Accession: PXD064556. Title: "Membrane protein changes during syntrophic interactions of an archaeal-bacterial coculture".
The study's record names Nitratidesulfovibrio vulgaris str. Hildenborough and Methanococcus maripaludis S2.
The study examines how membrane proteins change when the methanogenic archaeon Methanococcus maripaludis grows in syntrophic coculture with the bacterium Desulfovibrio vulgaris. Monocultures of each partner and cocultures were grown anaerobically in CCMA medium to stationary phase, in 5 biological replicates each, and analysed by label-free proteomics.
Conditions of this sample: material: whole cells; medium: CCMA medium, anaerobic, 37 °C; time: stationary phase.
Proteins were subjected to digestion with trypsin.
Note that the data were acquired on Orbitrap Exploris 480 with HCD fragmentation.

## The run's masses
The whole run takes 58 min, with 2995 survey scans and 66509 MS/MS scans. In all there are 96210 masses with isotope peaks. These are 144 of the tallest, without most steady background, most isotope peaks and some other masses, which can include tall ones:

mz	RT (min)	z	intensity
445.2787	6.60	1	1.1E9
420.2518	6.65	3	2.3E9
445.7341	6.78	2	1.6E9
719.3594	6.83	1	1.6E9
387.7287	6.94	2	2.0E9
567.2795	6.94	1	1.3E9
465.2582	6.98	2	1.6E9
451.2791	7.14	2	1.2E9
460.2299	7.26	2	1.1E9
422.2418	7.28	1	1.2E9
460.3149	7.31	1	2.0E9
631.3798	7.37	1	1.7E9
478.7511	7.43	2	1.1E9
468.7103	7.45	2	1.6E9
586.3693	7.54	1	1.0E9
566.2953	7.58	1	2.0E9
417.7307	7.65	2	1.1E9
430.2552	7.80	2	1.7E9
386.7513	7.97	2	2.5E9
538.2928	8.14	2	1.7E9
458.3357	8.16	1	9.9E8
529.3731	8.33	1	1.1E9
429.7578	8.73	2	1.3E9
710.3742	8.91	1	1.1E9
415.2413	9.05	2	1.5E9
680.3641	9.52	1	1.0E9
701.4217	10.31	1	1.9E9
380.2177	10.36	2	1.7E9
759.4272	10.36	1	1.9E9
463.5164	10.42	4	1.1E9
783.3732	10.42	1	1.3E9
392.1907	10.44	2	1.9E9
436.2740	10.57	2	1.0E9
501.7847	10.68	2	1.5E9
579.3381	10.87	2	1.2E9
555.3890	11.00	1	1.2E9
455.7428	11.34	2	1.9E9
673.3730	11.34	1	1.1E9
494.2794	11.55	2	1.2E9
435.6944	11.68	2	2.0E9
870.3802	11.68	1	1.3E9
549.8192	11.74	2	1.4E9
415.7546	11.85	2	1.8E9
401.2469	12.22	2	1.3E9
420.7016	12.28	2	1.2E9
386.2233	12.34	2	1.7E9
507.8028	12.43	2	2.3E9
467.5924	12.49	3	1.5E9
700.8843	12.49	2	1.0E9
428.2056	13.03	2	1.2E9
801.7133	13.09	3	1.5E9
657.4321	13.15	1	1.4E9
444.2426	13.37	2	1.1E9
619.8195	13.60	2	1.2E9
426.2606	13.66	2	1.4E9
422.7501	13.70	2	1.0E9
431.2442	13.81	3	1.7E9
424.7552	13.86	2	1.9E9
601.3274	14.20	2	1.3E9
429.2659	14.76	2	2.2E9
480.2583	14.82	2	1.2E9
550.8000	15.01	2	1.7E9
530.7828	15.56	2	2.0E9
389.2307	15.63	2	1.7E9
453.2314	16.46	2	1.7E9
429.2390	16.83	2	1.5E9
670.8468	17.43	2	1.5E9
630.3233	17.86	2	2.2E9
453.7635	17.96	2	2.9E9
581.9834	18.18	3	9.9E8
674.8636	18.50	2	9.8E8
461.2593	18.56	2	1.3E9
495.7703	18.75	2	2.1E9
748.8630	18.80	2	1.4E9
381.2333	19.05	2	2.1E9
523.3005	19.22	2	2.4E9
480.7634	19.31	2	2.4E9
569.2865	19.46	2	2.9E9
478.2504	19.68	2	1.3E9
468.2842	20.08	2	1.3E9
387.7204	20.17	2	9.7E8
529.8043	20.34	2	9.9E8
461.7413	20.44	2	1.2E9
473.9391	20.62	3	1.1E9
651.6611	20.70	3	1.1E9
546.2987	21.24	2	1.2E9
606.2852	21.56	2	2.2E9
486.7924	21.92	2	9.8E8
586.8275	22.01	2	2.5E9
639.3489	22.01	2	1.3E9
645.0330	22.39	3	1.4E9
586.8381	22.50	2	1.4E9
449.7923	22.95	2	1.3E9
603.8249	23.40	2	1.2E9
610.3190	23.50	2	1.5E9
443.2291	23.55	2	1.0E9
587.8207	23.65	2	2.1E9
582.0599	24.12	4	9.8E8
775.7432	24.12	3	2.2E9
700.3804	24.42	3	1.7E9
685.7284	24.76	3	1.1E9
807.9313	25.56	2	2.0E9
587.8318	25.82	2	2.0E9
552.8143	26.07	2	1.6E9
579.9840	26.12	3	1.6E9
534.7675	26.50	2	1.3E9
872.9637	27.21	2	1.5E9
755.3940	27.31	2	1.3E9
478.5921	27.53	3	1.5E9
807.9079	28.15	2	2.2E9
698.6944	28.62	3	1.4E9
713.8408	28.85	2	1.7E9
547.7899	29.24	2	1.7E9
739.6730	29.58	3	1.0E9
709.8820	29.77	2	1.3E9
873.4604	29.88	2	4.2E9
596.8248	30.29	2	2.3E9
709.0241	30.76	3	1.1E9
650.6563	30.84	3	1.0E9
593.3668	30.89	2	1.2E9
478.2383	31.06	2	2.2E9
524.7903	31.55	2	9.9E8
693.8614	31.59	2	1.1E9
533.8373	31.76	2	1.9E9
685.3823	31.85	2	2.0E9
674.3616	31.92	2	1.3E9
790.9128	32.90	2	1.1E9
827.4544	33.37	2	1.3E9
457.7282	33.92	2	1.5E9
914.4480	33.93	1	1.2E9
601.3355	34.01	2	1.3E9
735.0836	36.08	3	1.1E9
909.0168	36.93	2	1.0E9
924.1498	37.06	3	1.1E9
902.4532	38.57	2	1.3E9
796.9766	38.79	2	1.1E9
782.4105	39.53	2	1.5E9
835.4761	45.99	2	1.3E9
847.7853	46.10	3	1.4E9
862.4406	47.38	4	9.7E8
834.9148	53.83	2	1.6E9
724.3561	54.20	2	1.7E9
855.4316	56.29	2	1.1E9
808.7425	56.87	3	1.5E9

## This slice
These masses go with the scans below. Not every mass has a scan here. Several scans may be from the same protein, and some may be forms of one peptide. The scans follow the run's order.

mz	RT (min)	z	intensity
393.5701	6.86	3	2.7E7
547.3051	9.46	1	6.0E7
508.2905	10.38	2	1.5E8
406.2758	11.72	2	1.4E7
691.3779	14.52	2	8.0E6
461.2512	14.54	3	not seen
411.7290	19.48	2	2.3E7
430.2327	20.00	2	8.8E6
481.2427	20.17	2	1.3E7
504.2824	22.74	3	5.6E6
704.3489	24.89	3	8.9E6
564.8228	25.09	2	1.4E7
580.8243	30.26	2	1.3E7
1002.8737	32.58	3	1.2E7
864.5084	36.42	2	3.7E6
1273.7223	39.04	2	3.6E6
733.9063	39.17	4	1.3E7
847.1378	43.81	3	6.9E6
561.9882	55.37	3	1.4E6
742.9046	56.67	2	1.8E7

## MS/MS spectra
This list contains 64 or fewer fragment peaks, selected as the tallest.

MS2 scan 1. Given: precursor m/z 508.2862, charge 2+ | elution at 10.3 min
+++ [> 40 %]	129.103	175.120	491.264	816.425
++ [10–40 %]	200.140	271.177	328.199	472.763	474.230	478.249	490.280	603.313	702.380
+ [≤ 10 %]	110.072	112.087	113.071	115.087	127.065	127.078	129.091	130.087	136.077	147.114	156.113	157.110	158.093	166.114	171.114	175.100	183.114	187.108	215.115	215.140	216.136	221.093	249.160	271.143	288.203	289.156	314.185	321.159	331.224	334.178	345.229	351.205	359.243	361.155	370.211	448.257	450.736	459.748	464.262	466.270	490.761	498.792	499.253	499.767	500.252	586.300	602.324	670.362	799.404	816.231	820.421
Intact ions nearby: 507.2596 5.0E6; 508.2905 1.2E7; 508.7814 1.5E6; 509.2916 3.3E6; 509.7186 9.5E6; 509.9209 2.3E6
Plausible peptides: {"AKNVEDAIR": "very likely, 95%"}
Ion assignments: {"y1": 175.12, "y7": 816.43, "y6": 702.38, "y5": 603.31, "y2-NH3": 271.18, "y8(2+)": 472.76, "b2": 200.14, "prec-NH3(2+)": 499.77, "y1-NH3": 158.09, "y7-NH3": 799.40, "y3": 359.24, "b3": 314.19, "y2": 288.20, "y1-H2O": 157.11, "imm R-NH3": 112.09, "b2-NH3": 183.11}

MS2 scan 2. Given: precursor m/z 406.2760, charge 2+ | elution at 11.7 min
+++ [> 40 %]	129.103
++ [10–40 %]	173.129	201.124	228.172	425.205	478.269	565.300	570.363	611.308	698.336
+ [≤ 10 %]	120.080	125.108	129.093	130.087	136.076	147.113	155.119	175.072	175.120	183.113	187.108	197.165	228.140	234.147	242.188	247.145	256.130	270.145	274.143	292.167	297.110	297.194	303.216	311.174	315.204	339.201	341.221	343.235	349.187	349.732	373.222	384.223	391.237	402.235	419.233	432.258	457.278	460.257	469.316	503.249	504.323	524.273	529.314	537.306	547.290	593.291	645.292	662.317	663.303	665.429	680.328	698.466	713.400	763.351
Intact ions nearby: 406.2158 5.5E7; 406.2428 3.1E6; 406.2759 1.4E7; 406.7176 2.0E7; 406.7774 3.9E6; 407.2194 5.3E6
Plausible peptides: {"LKLNPVK": "likely, 75%"}
Ion assignments: {"y1-H2O": 129.10, "y5": 570.36, "y3": 343.24, "y1": 147.11, "y6": 698.47, "y6(2+)": 349.73, "y4": 457.28, "y6-NH3(2+)": 341.22, "b2": 242.19, "b4": 469.32, "y1-NH3": 130.09, "b6": 665.43}
Probable second peptide in the scan: KVYIPSPEKR (3+, m/z 406.24): y1 175.12, b2 228.17, y2 303.22, b3 391.24, y3 432.26, b4 504.32, y4 529.31, y6 713.40

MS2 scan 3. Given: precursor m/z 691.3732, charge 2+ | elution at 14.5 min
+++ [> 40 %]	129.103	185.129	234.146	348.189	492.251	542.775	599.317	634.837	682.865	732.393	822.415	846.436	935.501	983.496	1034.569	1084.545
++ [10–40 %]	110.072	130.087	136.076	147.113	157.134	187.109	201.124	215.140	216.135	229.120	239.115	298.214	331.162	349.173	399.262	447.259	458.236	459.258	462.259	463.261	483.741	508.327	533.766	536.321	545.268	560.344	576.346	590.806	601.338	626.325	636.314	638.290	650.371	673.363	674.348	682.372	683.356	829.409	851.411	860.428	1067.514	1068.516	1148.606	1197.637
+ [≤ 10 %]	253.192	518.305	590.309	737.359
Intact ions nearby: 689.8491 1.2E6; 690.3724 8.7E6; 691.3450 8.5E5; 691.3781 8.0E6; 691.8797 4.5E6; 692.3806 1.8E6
Plausible peptides: {"IAITHNGDIVNSK": "very likely, 90%"}
Ion assignments: {"y2": 234.15, "y8": 846.44, "y10(2+)": 542.78, "y10": 1084.55, "y9(2+)": 492.25, "y9": 983.50, "y12(2+)": 634.84, "y3": 348.19, "y11(2+)": 599.32, "b2": 185.13, "b9": 935.50, "y1-H2O": 129.10, "b8": 822.42, "prec-NH3(2+)": 682.87, "y7": 732.39, "b10": 1034.57, "prec-H2O(2+)": 682.37, "y1": 147.11, "y5": 560.34, "int DI": 229.12, "y4": 447.26, "imm H": 110.07, "a2": 157.13, "y3-NH3": 331.16, "b11": 1148.61, "int DI-CO": 201.12, "y2-H2O": 216.14, "b3": 298.21, "a5": 508.33, "y11": 1197.64, "b6": 650.37, "int TH": 239.12, "b5": 536.32, "y1-NH3": 130.09, "b4": 399.26, "y8-NH3": 829.41, "y12-NH3(2+)": 626.33, "y10-NH3 13C": 1068.52, "y9-NH3(2+)": 483.74, "y10-H2O(2+)": 533.77, "y10-NH3": 1067.51, "int IT": 215.14, "y11-NH3(2+)": 590.81, "y11-H2O(2+)": 590.31}

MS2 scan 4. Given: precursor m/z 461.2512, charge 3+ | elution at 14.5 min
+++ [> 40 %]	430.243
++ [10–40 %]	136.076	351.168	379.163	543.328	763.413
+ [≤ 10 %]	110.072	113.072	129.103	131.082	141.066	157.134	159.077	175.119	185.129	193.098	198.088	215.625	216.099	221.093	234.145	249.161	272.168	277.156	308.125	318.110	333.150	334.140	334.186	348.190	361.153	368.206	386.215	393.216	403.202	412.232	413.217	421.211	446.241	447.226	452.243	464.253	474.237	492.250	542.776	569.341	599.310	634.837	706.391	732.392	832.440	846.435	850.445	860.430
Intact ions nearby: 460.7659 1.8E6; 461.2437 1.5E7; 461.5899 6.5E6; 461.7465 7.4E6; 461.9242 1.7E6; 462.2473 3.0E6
The same neutral mass as scan 3, at another charge and at about the same time. The peaks in common include that scan's b2, y2, y3, y7, y8, y9(2+), y10(2+) and y12(2+).
Plausible peptides: {"IAITHNGDIVNSK": "very likely, 90%"}
Ion assignments: {"y9(2+)": 492.25, "y12(2+)": 634.84, "y10(2+)": 542.78, "imm H": 110.07, "y8": 846.44, "a2": 157.13, "y1-H2O": 129.10, "b2": 185.13, "y3": 348.19, "y2": 234.15, "y7": 732.39}
Probable second peptide in the scan: ASGYIPTGR (2+, m/z 461.24): b2 159.08, y1 175.12, b3 216.10, b4 379.16, y4 430.24, y5 543.33, y6 706.39, y7 763.41, y8 850.45

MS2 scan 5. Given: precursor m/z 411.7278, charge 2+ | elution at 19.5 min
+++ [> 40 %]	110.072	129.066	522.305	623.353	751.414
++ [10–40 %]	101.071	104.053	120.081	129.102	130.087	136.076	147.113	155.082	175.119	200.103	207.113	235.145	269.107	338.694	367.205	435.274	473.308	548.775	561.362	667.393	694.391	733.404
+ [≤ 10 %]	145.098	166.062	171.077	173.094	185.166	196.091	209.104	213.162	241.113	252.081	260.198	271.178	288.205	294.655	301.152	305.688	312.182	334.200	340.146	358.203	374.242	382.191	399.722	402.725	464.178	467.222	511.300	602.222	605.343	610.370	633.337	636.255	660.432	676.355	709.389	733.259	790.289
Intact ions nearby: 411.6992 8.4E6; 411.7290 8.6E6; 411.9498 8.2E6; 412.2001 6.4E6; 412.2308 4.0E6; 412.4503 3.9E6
Plausible peptides: {"AGATSFLR": "near certain, 99%"}
Ion assignments: {"y5": 623.35, "y4": 522.31, "y7": 751.41, "b2": 129.07, "y6": 694.39, "y3": 435.27, "y7-H2O(2+)": 367.21, "y1": 175.12, "int AT-H2O": 155.08, "a2": 101.07, "b3": 200.10, "y6-H2O(2+)": 338.69, "y7-H2O": 733.40, "imm F": 120.08, "y2": 288.21, "y5(2+)": 312.18, "int AT": 173.09, "int AT-CO": 145.10, "prec-H2O(2+)": 402.73, "b4": 301.15, "y5-H2O": 605.34, "y2-NH3": 271.18}
Probable second peptide in the scan: LMHAYDDMGHVNIK (4+, m/z 411.70): y1 147.11, y2 260.20, y3 374.24, b3 382.19, y4 473.31, y5 610.37, y6 667.39

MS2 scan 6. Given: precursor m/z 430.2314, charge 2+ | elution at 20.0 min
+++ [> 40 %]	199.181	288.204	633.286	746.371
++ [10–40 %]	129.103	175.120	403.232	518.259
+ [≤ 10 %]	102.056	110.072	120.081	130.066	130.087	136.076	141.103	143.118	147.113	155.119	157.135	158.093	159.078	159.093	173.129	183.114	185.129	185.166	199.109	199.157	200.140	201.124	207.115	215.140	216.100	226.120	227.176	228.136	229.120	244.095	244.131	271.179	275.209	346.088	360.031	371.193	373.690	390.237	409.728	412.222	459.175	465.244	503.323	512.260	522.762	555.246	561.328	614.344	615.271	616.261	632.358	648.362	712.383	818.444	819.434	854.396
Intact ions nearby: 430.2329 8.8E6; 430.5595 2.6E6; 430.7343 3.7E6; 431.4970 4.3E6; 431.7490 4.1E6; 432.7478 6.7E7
Plausible peptides: {"LLDDDLR": "near certain, 99%"}
Ion assignments: {"y5": 633.29, "a2": 199.18, "y6": 746.37, "y2": 288.20, "y4": 518.26, "y3": 403.23, "y1": 175.12, "b2": 227.18, "int DDD": 346.09, "y5-NH3": 616.26, "y2-NH3": 271.18, "int LD": 229.12, "int LD-CO": 201.12, "y1-NH3": 158.09, "int LDDD": 459.18, "y6(2+)": 373.69, "y5-H2O": 615.27}

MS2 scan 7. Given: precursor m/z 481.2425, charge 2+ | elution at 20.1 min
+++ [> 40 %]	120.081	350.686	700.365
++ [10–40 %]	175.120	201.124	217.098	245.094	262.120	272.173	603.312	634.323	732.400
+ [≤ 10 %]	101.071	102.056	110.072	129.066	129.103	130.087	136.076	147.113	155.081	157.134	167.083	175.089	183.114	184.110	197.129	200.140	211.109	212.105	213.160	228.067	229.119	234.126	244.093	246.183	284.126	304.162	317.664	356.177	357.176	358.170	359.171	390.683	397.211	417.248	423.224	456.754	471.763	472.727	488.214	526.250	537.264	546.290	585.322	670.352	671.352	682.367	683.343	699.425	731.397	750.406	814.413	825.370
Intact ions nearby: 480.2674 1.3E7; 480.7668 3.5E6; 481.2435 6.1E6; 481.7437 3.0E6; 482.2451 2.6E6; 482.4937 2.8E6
Plausible peptides: {"FNPGELER": "near certain, 99%"}
Ion assignments: {"y6": 700.37, "y6(2+)": 350.69, "imm F": 120.08, "y5": 603.31, "b2": 262.12, "b2-NH3": 245.09, "y1": 175.12, "y3": 417.25, "y4": 546.29, "a2": 234.13, "int PGE": 284.13, "y6-NH3": 683.34, "y2": 304.16, "b3": 359.17, "y7": 814.41, "int PG": 155.08, "prec-NH3(2+)": 472.73, "int NP": 212.11, "int NP-CO": 184.11, "imm E": 102.06, "int PGELE": 526.25, "int PGEL": 397.21}

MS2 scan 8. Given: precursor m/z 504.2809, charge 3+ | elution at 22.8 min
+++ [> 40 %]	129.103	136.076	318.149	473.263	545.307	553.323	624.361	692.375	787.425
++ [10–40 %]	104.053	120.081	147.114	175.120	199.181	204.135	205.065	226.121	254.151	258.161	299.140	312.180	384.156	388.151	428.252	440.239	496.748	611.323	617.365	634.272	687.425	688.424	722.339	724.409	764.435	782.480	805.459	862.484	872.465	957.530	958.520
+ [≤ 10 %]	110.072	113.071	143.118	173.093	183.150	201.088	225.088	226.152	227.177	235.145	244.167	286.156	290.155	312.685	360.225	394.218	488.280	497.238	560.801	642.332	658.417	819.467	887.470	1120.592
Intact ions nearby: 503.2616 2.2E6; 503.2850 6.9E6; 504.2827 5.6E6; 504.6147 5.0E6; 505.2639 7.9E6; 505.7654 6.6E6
Plausible peptides: {"KVYYGLYALQHR": "near certain, 99%"}
Ion assignments: {"imm Y": 136.08, "y5": 624.36, "y4": 553.32, "y6": 787.43, "y3": 440.24, "b6": 724.41, "y1": 175.12, "y8": 957.53, "y2": 312.18, "b5": 611.32, "int YYG": 384.16, "y6(2+)": 394.22, "y9": 1120.59, "imm H": 110.07, "b7": 887.47, "y10(2+)": 642.33, "y9(2+)": 560.80, "y5(2+)": 312.69, "int YYGL": 497.24}
Probable second peptide in the scan: M(+15.99)GLFGGAGVGK (2+, m/z 505.26): y1 147.11, y2 204.14, b2 205.07, b3 318.15, y4 360.23, y7 545.31, y8 692.38, y9 805.46, y10 862.48

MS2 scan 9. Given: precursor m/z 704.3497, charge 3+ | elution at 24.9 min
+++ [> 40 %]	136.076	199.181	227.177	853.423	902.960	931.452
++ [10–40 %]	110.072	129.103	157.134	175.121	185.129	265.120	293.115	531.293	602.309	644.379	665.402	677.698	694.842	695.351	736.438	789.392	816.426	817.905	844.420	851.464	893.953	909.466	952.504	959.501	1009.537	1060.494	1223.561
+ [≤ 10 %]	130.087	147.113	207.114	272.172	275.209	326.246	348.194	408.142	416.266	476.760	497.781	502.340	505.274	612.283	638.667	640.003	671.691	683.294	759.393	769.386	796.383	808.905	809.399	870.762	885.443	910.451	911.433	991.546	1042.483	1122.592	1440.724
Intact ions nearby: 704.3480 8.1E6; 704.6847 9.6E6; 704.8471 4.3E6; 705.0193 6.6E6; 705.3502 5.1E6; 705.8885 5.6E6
Plausible peptides: {"EYLGHASLETTLFYSHSR": "likely, 75%"}
Ion assignments: {"y15(2+)": 853.42, "imm Y": 136.08, "y7": 909.47, "y10-NH3": 1223.56, "y15-H2O(2+)": 844.42, "b2": 293.12, "y1": 175.12, "a2": 265.12, "imm H": 110.07, "y6": 796.38, "y10-NH3(2+)": 612.28, "y12": 1440.72}

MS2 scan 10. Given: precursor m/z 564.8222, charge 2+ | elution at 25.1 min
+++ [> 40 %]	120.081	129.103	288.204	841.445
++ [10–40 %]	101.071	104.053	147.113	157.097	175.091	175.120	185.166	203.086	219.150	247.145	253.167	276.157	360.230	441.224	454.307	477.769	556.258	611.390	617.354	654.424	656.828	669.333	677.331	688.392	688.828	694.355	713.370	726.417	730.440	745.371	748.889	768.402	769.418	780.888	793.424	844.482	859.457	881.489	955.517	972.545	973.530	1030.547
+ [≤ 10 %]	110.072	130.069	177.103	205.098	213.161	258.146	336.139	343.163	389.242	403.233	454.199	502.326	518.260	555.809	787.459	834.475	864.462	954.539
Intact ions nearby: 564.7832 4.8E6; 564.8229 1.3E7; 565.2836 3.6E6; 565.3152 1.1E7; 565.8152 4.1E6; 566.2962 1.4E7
Plausible peptides: {"GVQNLDLIEK": "very likely, 90%"}
Ion assignments: {"a2": 129.10, "y7": 844.48, "y5": 617.35, "y8-H2O(2+)": 477.77, "imm Q": 101.07, "b2": 157.10, "y8-NH3": 955.52, "y1": 147.11, "y8": 972.55, "y2": 276.16, "y6": 730.44, "y4": 502.33, "y3": 389.24, "y8-H2O": 954.54, "prec-H2O(2+)": 555.81, "y2-H2O": 258.15}

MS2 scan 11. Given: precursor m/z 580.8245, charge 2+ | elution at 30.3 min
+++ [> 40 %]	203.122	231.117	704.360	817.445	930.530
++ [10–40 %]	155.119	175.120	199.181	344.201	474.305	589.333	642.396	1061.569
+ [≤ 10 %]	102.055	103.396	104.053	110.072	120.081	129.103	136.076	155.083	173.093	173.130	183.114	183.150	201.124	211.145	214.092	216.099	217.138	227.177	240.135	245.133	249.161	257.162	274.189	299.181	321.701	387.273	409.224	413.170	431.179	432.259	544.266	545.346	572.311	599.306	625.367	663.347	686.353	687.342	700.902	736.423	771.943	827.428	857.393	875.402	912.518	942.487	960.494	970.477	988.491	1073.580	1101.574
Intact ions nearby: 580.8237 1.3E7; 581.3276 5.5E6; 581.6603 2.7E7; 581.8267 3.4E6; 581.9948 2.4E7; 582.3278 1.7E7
Plausible peptides: {"VMLIDDSIVR": "near certain, 99%"}
Ion assignments: {"y8": 930.53, "y6": 704.36, "y7": 817.45, "a2": 203.12, "b2": 231.12, "y5": 589.33, "y4": 474.31, "b3": 344.20, "y9": 1061.57, "int LI-CO": 199.18, "y1": 175.12, "int ML-CO": 217.14, "int ML": 245.13, "imm M": 104.05, "int SI-CO": 173.13, "int LI": 227.18, "y2": 274.19, "int SI": 201.12, "int IDDS": 431.18, "y3": 387.27, "int SI-H2O": 183.11, "y6-H2O": 686.35, "y8-H2O": 912.52, "y7(2+)": 409.22, "y2-NH3": 257.16, "b6": 687.34, "b5": 572.31}
Probable second peptide in the scan: EAAAFRDNLIPLGVTR (3+, m/z 581.66): y4 432.26, y5 545.35, y6 642.40, b8 875.40, b9 988.49, b10 1101.57

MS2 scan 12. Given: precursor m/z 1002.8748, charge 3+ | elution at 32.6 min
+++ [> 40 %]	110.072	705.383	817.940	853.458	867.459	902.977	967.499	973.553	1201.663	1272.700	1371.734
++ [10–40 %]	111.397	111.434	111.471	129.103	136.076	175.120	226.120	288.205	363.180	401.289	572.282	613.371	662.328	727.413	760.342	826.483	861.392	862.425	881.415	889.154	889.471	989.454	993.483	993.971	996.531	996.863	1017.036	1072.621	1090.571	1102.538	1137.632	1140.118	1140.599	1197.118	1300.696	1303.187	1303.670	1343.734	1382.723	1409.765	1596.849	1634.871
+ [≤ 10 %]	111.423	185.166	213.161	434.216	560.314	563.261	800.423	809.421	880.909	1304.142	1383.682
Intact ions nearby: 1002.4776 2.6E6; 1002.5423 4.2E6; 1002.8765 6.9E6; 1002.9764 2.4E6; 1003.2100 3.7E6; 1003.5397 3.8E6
Plausible peptides: none found
Several fragments fit a peptide of similar m/z: VLEAPRAELSAYAPQHAEVFVNPDIIR (3+, m/z 1002.54): y1 175.12, b2 213.16, y2 288.21, y3 401.29, y5 613.37, y6 727.41, y7 826.48, y8 973.55, y9 1072.62, b11 1137.63, y10 1201.66, y11 1272.70, b12 1300.70, b13 1371.73, y14 1634.87

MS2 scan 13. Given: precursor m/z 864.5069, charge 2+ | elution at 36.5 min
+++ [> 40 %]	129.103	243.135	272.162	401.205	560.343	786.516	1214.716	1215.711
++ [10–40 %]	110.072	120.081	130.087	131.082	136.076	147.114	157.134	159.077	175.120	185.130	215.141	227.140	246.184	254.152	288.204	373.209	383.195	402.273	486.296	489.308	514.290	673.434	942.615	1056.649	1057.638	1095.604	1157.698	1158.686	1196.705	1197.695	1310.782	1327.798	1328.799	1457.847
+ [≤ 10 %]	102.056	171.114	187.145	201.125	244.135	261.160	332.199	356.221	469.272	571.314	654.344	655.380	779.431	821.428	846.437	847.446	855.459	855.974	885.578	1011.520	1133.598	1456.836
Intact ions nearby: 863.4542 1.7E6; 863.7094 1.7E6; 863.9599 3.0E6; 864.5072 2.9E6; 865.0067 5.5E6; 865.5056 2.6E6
Plausible peptides: {"SALELGTNGVLLASGVVK": "near certain, 99%"}
Ion assignments: {"y13 13C": 1215.71, "y13": 1214.72, "b4": 401.21, "b3": 272.16, "y1-H2O": 129.10, "int LE": 243.14, "y8": 786.52, "y6": 560.34, "y14 13C": 1328.80, "y10": 942.62, "y14": 1327.80, "y7": 673.43, "y5": 489.31, "y11": 1056.65, "y12": 1157.70, "b2": 159.08, "b4-H2O": 383.20, "y13-NH3": 1197.70, "y1": 147.11, "int LE-CO": 215.14, "a4": 373.21, "b5": 514.29, "y13-H2O": 1196.71, "int AL": 185.13, "y4": 402.27, "y2": 246.18, "a5": 486.30, "a2": 131.08, "int AL-CO": 157.13, "y1-NH3": 130.09, "y15 13C": 1457.85, "y14-NH3": 1310.78, "b3-H2O": 254.15, "y15": 1456.84, "y9": 885.58, "imm E": 102.06, "int LG": 171.11, "b6": 571.31, "int LEL": 356.22, "b7-H2O": 654.34}

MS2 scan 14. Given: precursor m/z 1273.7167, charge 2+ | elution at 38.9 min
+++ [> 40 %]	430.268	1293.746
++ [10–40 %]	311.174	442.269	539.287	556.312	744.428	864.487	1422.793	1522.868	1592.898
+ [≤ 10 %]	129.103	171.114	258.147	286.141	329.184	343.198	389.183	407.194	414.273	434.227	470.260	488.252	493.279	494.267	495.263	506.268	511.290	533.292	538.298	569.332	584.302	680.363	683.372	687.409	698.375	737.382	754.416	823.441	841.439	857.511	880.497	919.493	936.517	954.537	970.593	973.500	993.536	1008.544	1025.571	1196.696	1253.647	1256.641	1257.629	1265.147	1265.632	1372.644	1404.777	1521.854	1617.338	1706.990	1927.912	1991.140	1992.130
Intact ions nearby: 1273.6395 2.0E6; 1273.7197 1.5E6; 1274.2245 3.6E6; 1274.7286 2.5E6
Plausible peptides: {"AVSALNPTSIAVEPPELIGSGIPVSK": "near certain, 99%"}
Ion assignments: {"y13": 1293.75, "y4": 430.27, "y16": 1592.90, "y14": 1422.79, "y8": 744.43, "b6": 556.31, "b6-NH3": 539.29, "b4-H2O": 311.17, "b5": 442.27, "y15 13C": 1522.87, "b10-H2O": 936.52, "y15": 1521.85, "b4": 329.18, "b11": 1025.57, "int PTSIAV": 569.33, "b10": 954.54, "int PTS": 286.14, "int PTSIA": 470.26, "y1-H2O": 129.10, "y14-H2O": 1404.78, "b9-H2O": 823.44, "b9": 841.44, "b3": 258.15, "y9": 857.51, "b6-H2O": 538.30, "b8": 754.42, "a5": 414.27, "y12": 1196.70, "b8-NH3": 737.38, "b2": 171.11, "b11-NH3": 1008.54, "y10": 970.59, "y7": 687.41}

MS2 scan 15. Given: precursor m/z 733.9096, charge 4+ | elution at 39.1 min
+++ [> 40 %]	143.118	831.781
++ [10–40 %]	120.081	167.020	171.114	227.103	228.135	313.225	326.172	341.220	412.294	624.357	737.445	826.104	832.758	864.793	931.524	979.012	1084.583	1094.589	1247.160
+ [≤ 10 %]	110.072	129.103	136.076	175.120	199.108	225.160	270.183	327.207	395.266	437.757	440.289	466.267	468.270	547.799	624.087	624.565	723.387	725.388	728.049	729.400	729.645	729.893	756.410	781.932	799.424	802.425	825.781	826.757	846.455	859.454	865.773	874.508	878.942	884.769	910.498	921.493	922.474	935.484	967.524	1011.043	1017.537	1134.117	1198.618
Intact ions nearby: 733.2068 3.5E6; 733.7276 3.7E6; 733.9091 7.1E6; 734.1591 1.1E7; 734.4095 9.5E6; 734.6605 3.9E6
Plausible peptides: {"GLGLVPEVFSNKELQNLYGHIGVGHVR": "very likely, 90%"}
Ion assignments: {"y22(3+)": 831.78, "a2": 143.12, "y6": 624.36, "b3": 228.14, "a4": 313.23, "b2": 171.11, "a5": 412.29, "y23(3+)": 864.79, "b4": 341.22, "y22(2+)": 1247.16, "y19(2+)": 1084.58, "y9": 931.52, "int PE": 227.10, "int VPE": 326.17, "y7": 737.45, "imm F": 120.08, "y10": 1094.59, "y18(2+)": 1011.04, "b5": 440.29, "y20(3+)": 756.41, "int IGVG": 327.21, "y20(2+)": 1134.12, "imm Y": 136.08, "prec-NH3(4+)": 729.65, "y25(3+)": 921.49, "y19(3+)": 723.39, "y15(2+)": 846.46, "y21(3+)": 799.42, "imm H": 110.07, "y10(2+)": 547.80, "y8(2+)": 437.76, "y4": 468.27, "y1": 175.12, "prec-H2O(4+)": 729.40, "int PE-CO": 199.11, "int GLV": 270.18, "prec-NH3(4+) 13C": 729.89, "y8": 874.51, "y16(2+)": 910.50, "y13(2+)": 725.39, "y17(2+)": 967.52, "y9(2+)": 466.27, "y14(2+)": 781.93}

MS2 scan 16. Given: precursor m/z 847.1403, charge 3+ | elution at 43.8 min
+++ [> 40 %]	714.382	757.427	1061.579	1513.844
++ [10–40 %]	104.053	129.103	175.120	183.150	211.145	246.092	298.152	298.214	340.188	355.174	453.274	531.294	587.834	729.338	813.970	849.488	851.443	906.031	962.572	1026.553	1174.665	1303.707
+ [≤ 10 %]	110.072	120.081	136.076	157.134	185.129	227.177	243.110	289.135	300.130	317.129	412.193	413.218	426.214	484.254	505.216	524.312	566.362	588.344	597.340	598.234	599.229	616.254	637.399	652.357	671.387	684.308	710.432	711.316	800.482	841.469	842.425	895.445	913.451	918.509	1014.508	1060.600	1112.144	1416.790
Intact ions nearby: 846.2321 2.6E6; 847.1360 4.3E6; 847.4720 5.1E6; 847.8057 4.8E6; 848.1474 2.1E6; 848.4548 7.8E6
Plausible peptides: {"GGMAGGGQLLALPIELPLHPAELER": "very likely, 90%"}
Ion assignments: {"y9": 1061.58, "y13(2+)": 757.43, "y6": 714.38, "y13": 1513.84, "imm M": 104.05, "int PIE": 340.19, "b3": 246.09, "y14(2+)": 813.97, "int LPIE": 453.27, "y16(2+)": 906.03, "y15(2+)": 849.49, "y7": 851.44, "y10": 1174.67, "y9(2+)": 531.29, "y11": 1303.71, "y10(2+)": 587.83, "int LLA": 298.21, "b9": 729.34, "int LP-CO": 183.15, "b12": 1026.55, "y17(2+)": 962.57, "int LP": 211.15, "y1": 175.12, "y21(2+)": 1112.14, "b4": 317.13, "imm H": 110.07, "y11(2+)": 652.36, "b10": 842.43, "b8": 616.25, "int GGGQ": 300.13, "a4": 289.14, "int GGQ": 243.11, "int LA": 185.13, "int LA-CO": 157.13, "b8-NH3": 599.23, "b11-H2O": 895.45, "int LL": 227.18, "y12": 1416.79}

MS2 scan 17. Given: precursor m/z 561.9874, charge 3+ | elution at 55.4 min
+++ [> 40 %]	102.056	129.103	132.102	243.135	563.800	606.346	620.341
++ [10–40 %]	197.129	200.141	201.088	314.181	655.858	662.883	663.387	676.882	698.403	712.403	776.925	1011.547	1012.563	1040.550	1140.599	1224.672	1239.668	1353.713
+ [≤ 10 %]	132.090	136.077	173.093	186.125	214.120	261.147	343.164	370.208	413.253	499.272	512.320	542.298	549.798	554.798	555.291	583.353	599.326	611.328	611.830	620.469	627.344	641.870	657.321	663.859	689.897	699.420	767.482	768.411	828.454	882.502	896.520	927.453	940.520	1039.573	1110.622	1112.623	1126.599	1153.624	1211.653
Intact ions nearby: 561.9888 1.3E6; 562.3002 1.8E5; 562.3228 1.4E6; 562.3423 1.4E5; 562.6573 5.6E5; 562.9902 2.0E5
Plausible peptides: {"AKNVEDAIRELIAEI": "near certain, 99%"}
Ion assignments: {"y1": 132.10, "b11(2+)": 620.34, "y2-H2O": 243.14, "b10(2+)": 563.80, "imm E": 102.06, "b13(2+)": 712.40, "int AE": 201.09, "b2": 200.14, "b12(2+)": 676.88, "b11": 1239.67, "b3": 314.18, "y12-NH3": 1353.71, "b14(2+)": 776.93, "int AE-CO": 173.09, "b4": 413.25, "b11-NH3(2+)": 611.83, "b6": 657.32, "b10-H2O(2+)": 554.80, "y2": 261.15, "b5": 542.30, "int NV": 214.12, "int NV-CO": 186.13, "b10-NH3(2+)": 555.29, "b9(2+)": 499.27, "b10": 1126.60, "b14-NH3(2+)": 768.41, "b11-H2O(2+)": 611.33, "int IREL": 512.32, "int NVE": 343.16, "y11-H2O(2+)": 627.34}

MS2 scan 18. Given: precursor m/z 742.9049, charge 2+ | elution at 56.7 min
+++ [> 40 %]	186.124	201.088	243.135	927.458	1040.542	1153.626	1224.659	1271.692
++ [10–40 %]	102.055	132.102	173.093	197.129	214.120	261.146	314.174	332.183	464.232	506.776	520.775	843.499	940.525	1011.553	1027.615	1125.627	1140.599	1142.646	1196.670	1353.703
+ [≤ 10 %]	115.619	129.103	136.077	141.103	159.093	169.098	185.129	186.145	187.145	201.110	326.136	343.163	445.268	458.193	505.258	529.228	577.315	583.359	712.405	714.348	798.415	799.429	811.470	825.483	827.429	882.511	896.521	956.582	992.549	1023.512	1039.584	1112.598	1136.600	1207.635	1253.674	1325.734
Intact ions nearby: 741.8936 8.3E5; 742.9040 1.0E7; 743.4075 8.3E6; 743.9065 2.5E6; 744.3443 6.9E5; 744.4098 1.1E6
Compared with scan 17, the neutral mass is about 199.15 Da lighter. Recurring here: scan 17's y1 and y2. Moved by the same mass, divided by the ion's charge: that scan's b5 to 343.16 (b3 here), b10 to 927.46 (b8 here), b10(2+) to 464.23 (b8(2+) here), b11 to 1040.54 (b9 here), b11(2+) to 520.78 (b9(2+) here).
Plausible peptides: {"NVEDAIRELIAEI": "near certain, 99%"}
Ion assignments: {"a2": 186.12, "b10": 1153.63, "b9": 1040.54, "y11": 1271.69, "y2-H2O": 243.14, "b11": 1224.66, "int AE": 201.09, "b8": 927.46, "b2": 214.12, "b8(2+)": 464.23, "y10-NH3": 1125.63, "y10": 1142.65, "b12": 1353.70, "int AE-CO": 173.09, "y1": 132.10, "y7": 843.50, "imm E": 102.06, "y3": 332.18, "y9": 1027.62, "y2": 261.15, "b9(2+)": 520.78, "a11": 1196.67, "y3-H2O": 314.17, "y8": 956.58, "b3": 343.16, "y11-H2O": 1253.67, "int AI": 185.13, "b5": 529.23, "b7": 798.42, "b9-NH3": 1023.51, "b11-NH3": 1207.64, "b10(2+)": 577.32, "b10-NH3": 1136.60, "b4": 458.19, "b3-NH3": 326.14, "y7-H2O": 825.48, "y4": 445.27}

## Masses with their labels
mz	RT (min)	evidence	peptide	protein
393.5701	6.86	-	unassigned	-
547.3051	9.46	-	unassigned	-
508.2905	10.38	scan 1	AKNVEDAIR	tpiA
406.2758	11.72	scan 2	LKLNPVK (uncertain)	purF, if the peptide is right
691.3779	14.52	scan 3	IAITHNGDIVNSK	purF
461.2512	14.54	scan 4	IAITHNGDIVNSK	purF
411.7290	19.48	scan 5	AGATSFLR	mutL
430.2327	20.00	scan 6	LLDDDLR	mutL
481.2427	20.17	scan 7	FNPGELER	mutL
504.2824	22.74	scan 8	KVYYGLYALQHR	purF
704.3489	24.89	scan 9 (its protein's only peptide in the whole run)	EYLGHASLETTLFYSHSR (uncertain)	Integrase/recombinase XerD (A0A2L1CAA4), if the peptide is right (rests on one peptide)
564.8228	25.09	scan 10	GVQNLDLIEK	gatE
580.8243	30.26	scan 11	VMLIDDSIVR	purF
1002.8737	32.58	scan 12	unassigned	-
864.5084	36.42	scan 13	SALELGTNGVLLASGVVK	tpiA
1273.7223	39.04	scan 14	AVSALNPTSIAVEPPELIGSGIPVSK	tpiA
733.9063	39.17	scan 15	GLGLVPEVFSNKELQNLYGHIGVGHVR	purF
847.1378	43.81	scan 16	GGMAGGGQLLALPIELPLHPAELER	mutL
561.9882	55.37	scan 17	AKNVEDAIRELIAEI	tpiA
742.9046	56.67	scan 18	NVEDAIRELIAEI	tpiA

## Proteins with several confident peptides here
- Scans 1, 13, 14, 17 and 18: 5 peptides of Triosephosphate isomerase (tpiA, Q6LZE2, Methanococcus maripaludis). These scans cover residues 80-105 and 141-173 of its 173 residues.
- Scans 3, 4, 8, 11 and 15: 4 peptides of Amidophosphoribosyltransferase (purF, Q6LY47, Methanococcus maripaludis). These scans cover residues 18-29, 49-75, 99-111 and 346-355 of its 459 residues. Scan 2 may belong here too.
- Scans 5, 6, 7 and 16: 4 peptides of DNA mismatch repair protein MutL (mutL, Q72ET5, Nitratidesulfovibrio vulgaris). These scans cover residues 606-630, 633-639, 664-671 and 731-738 of its 744 residues.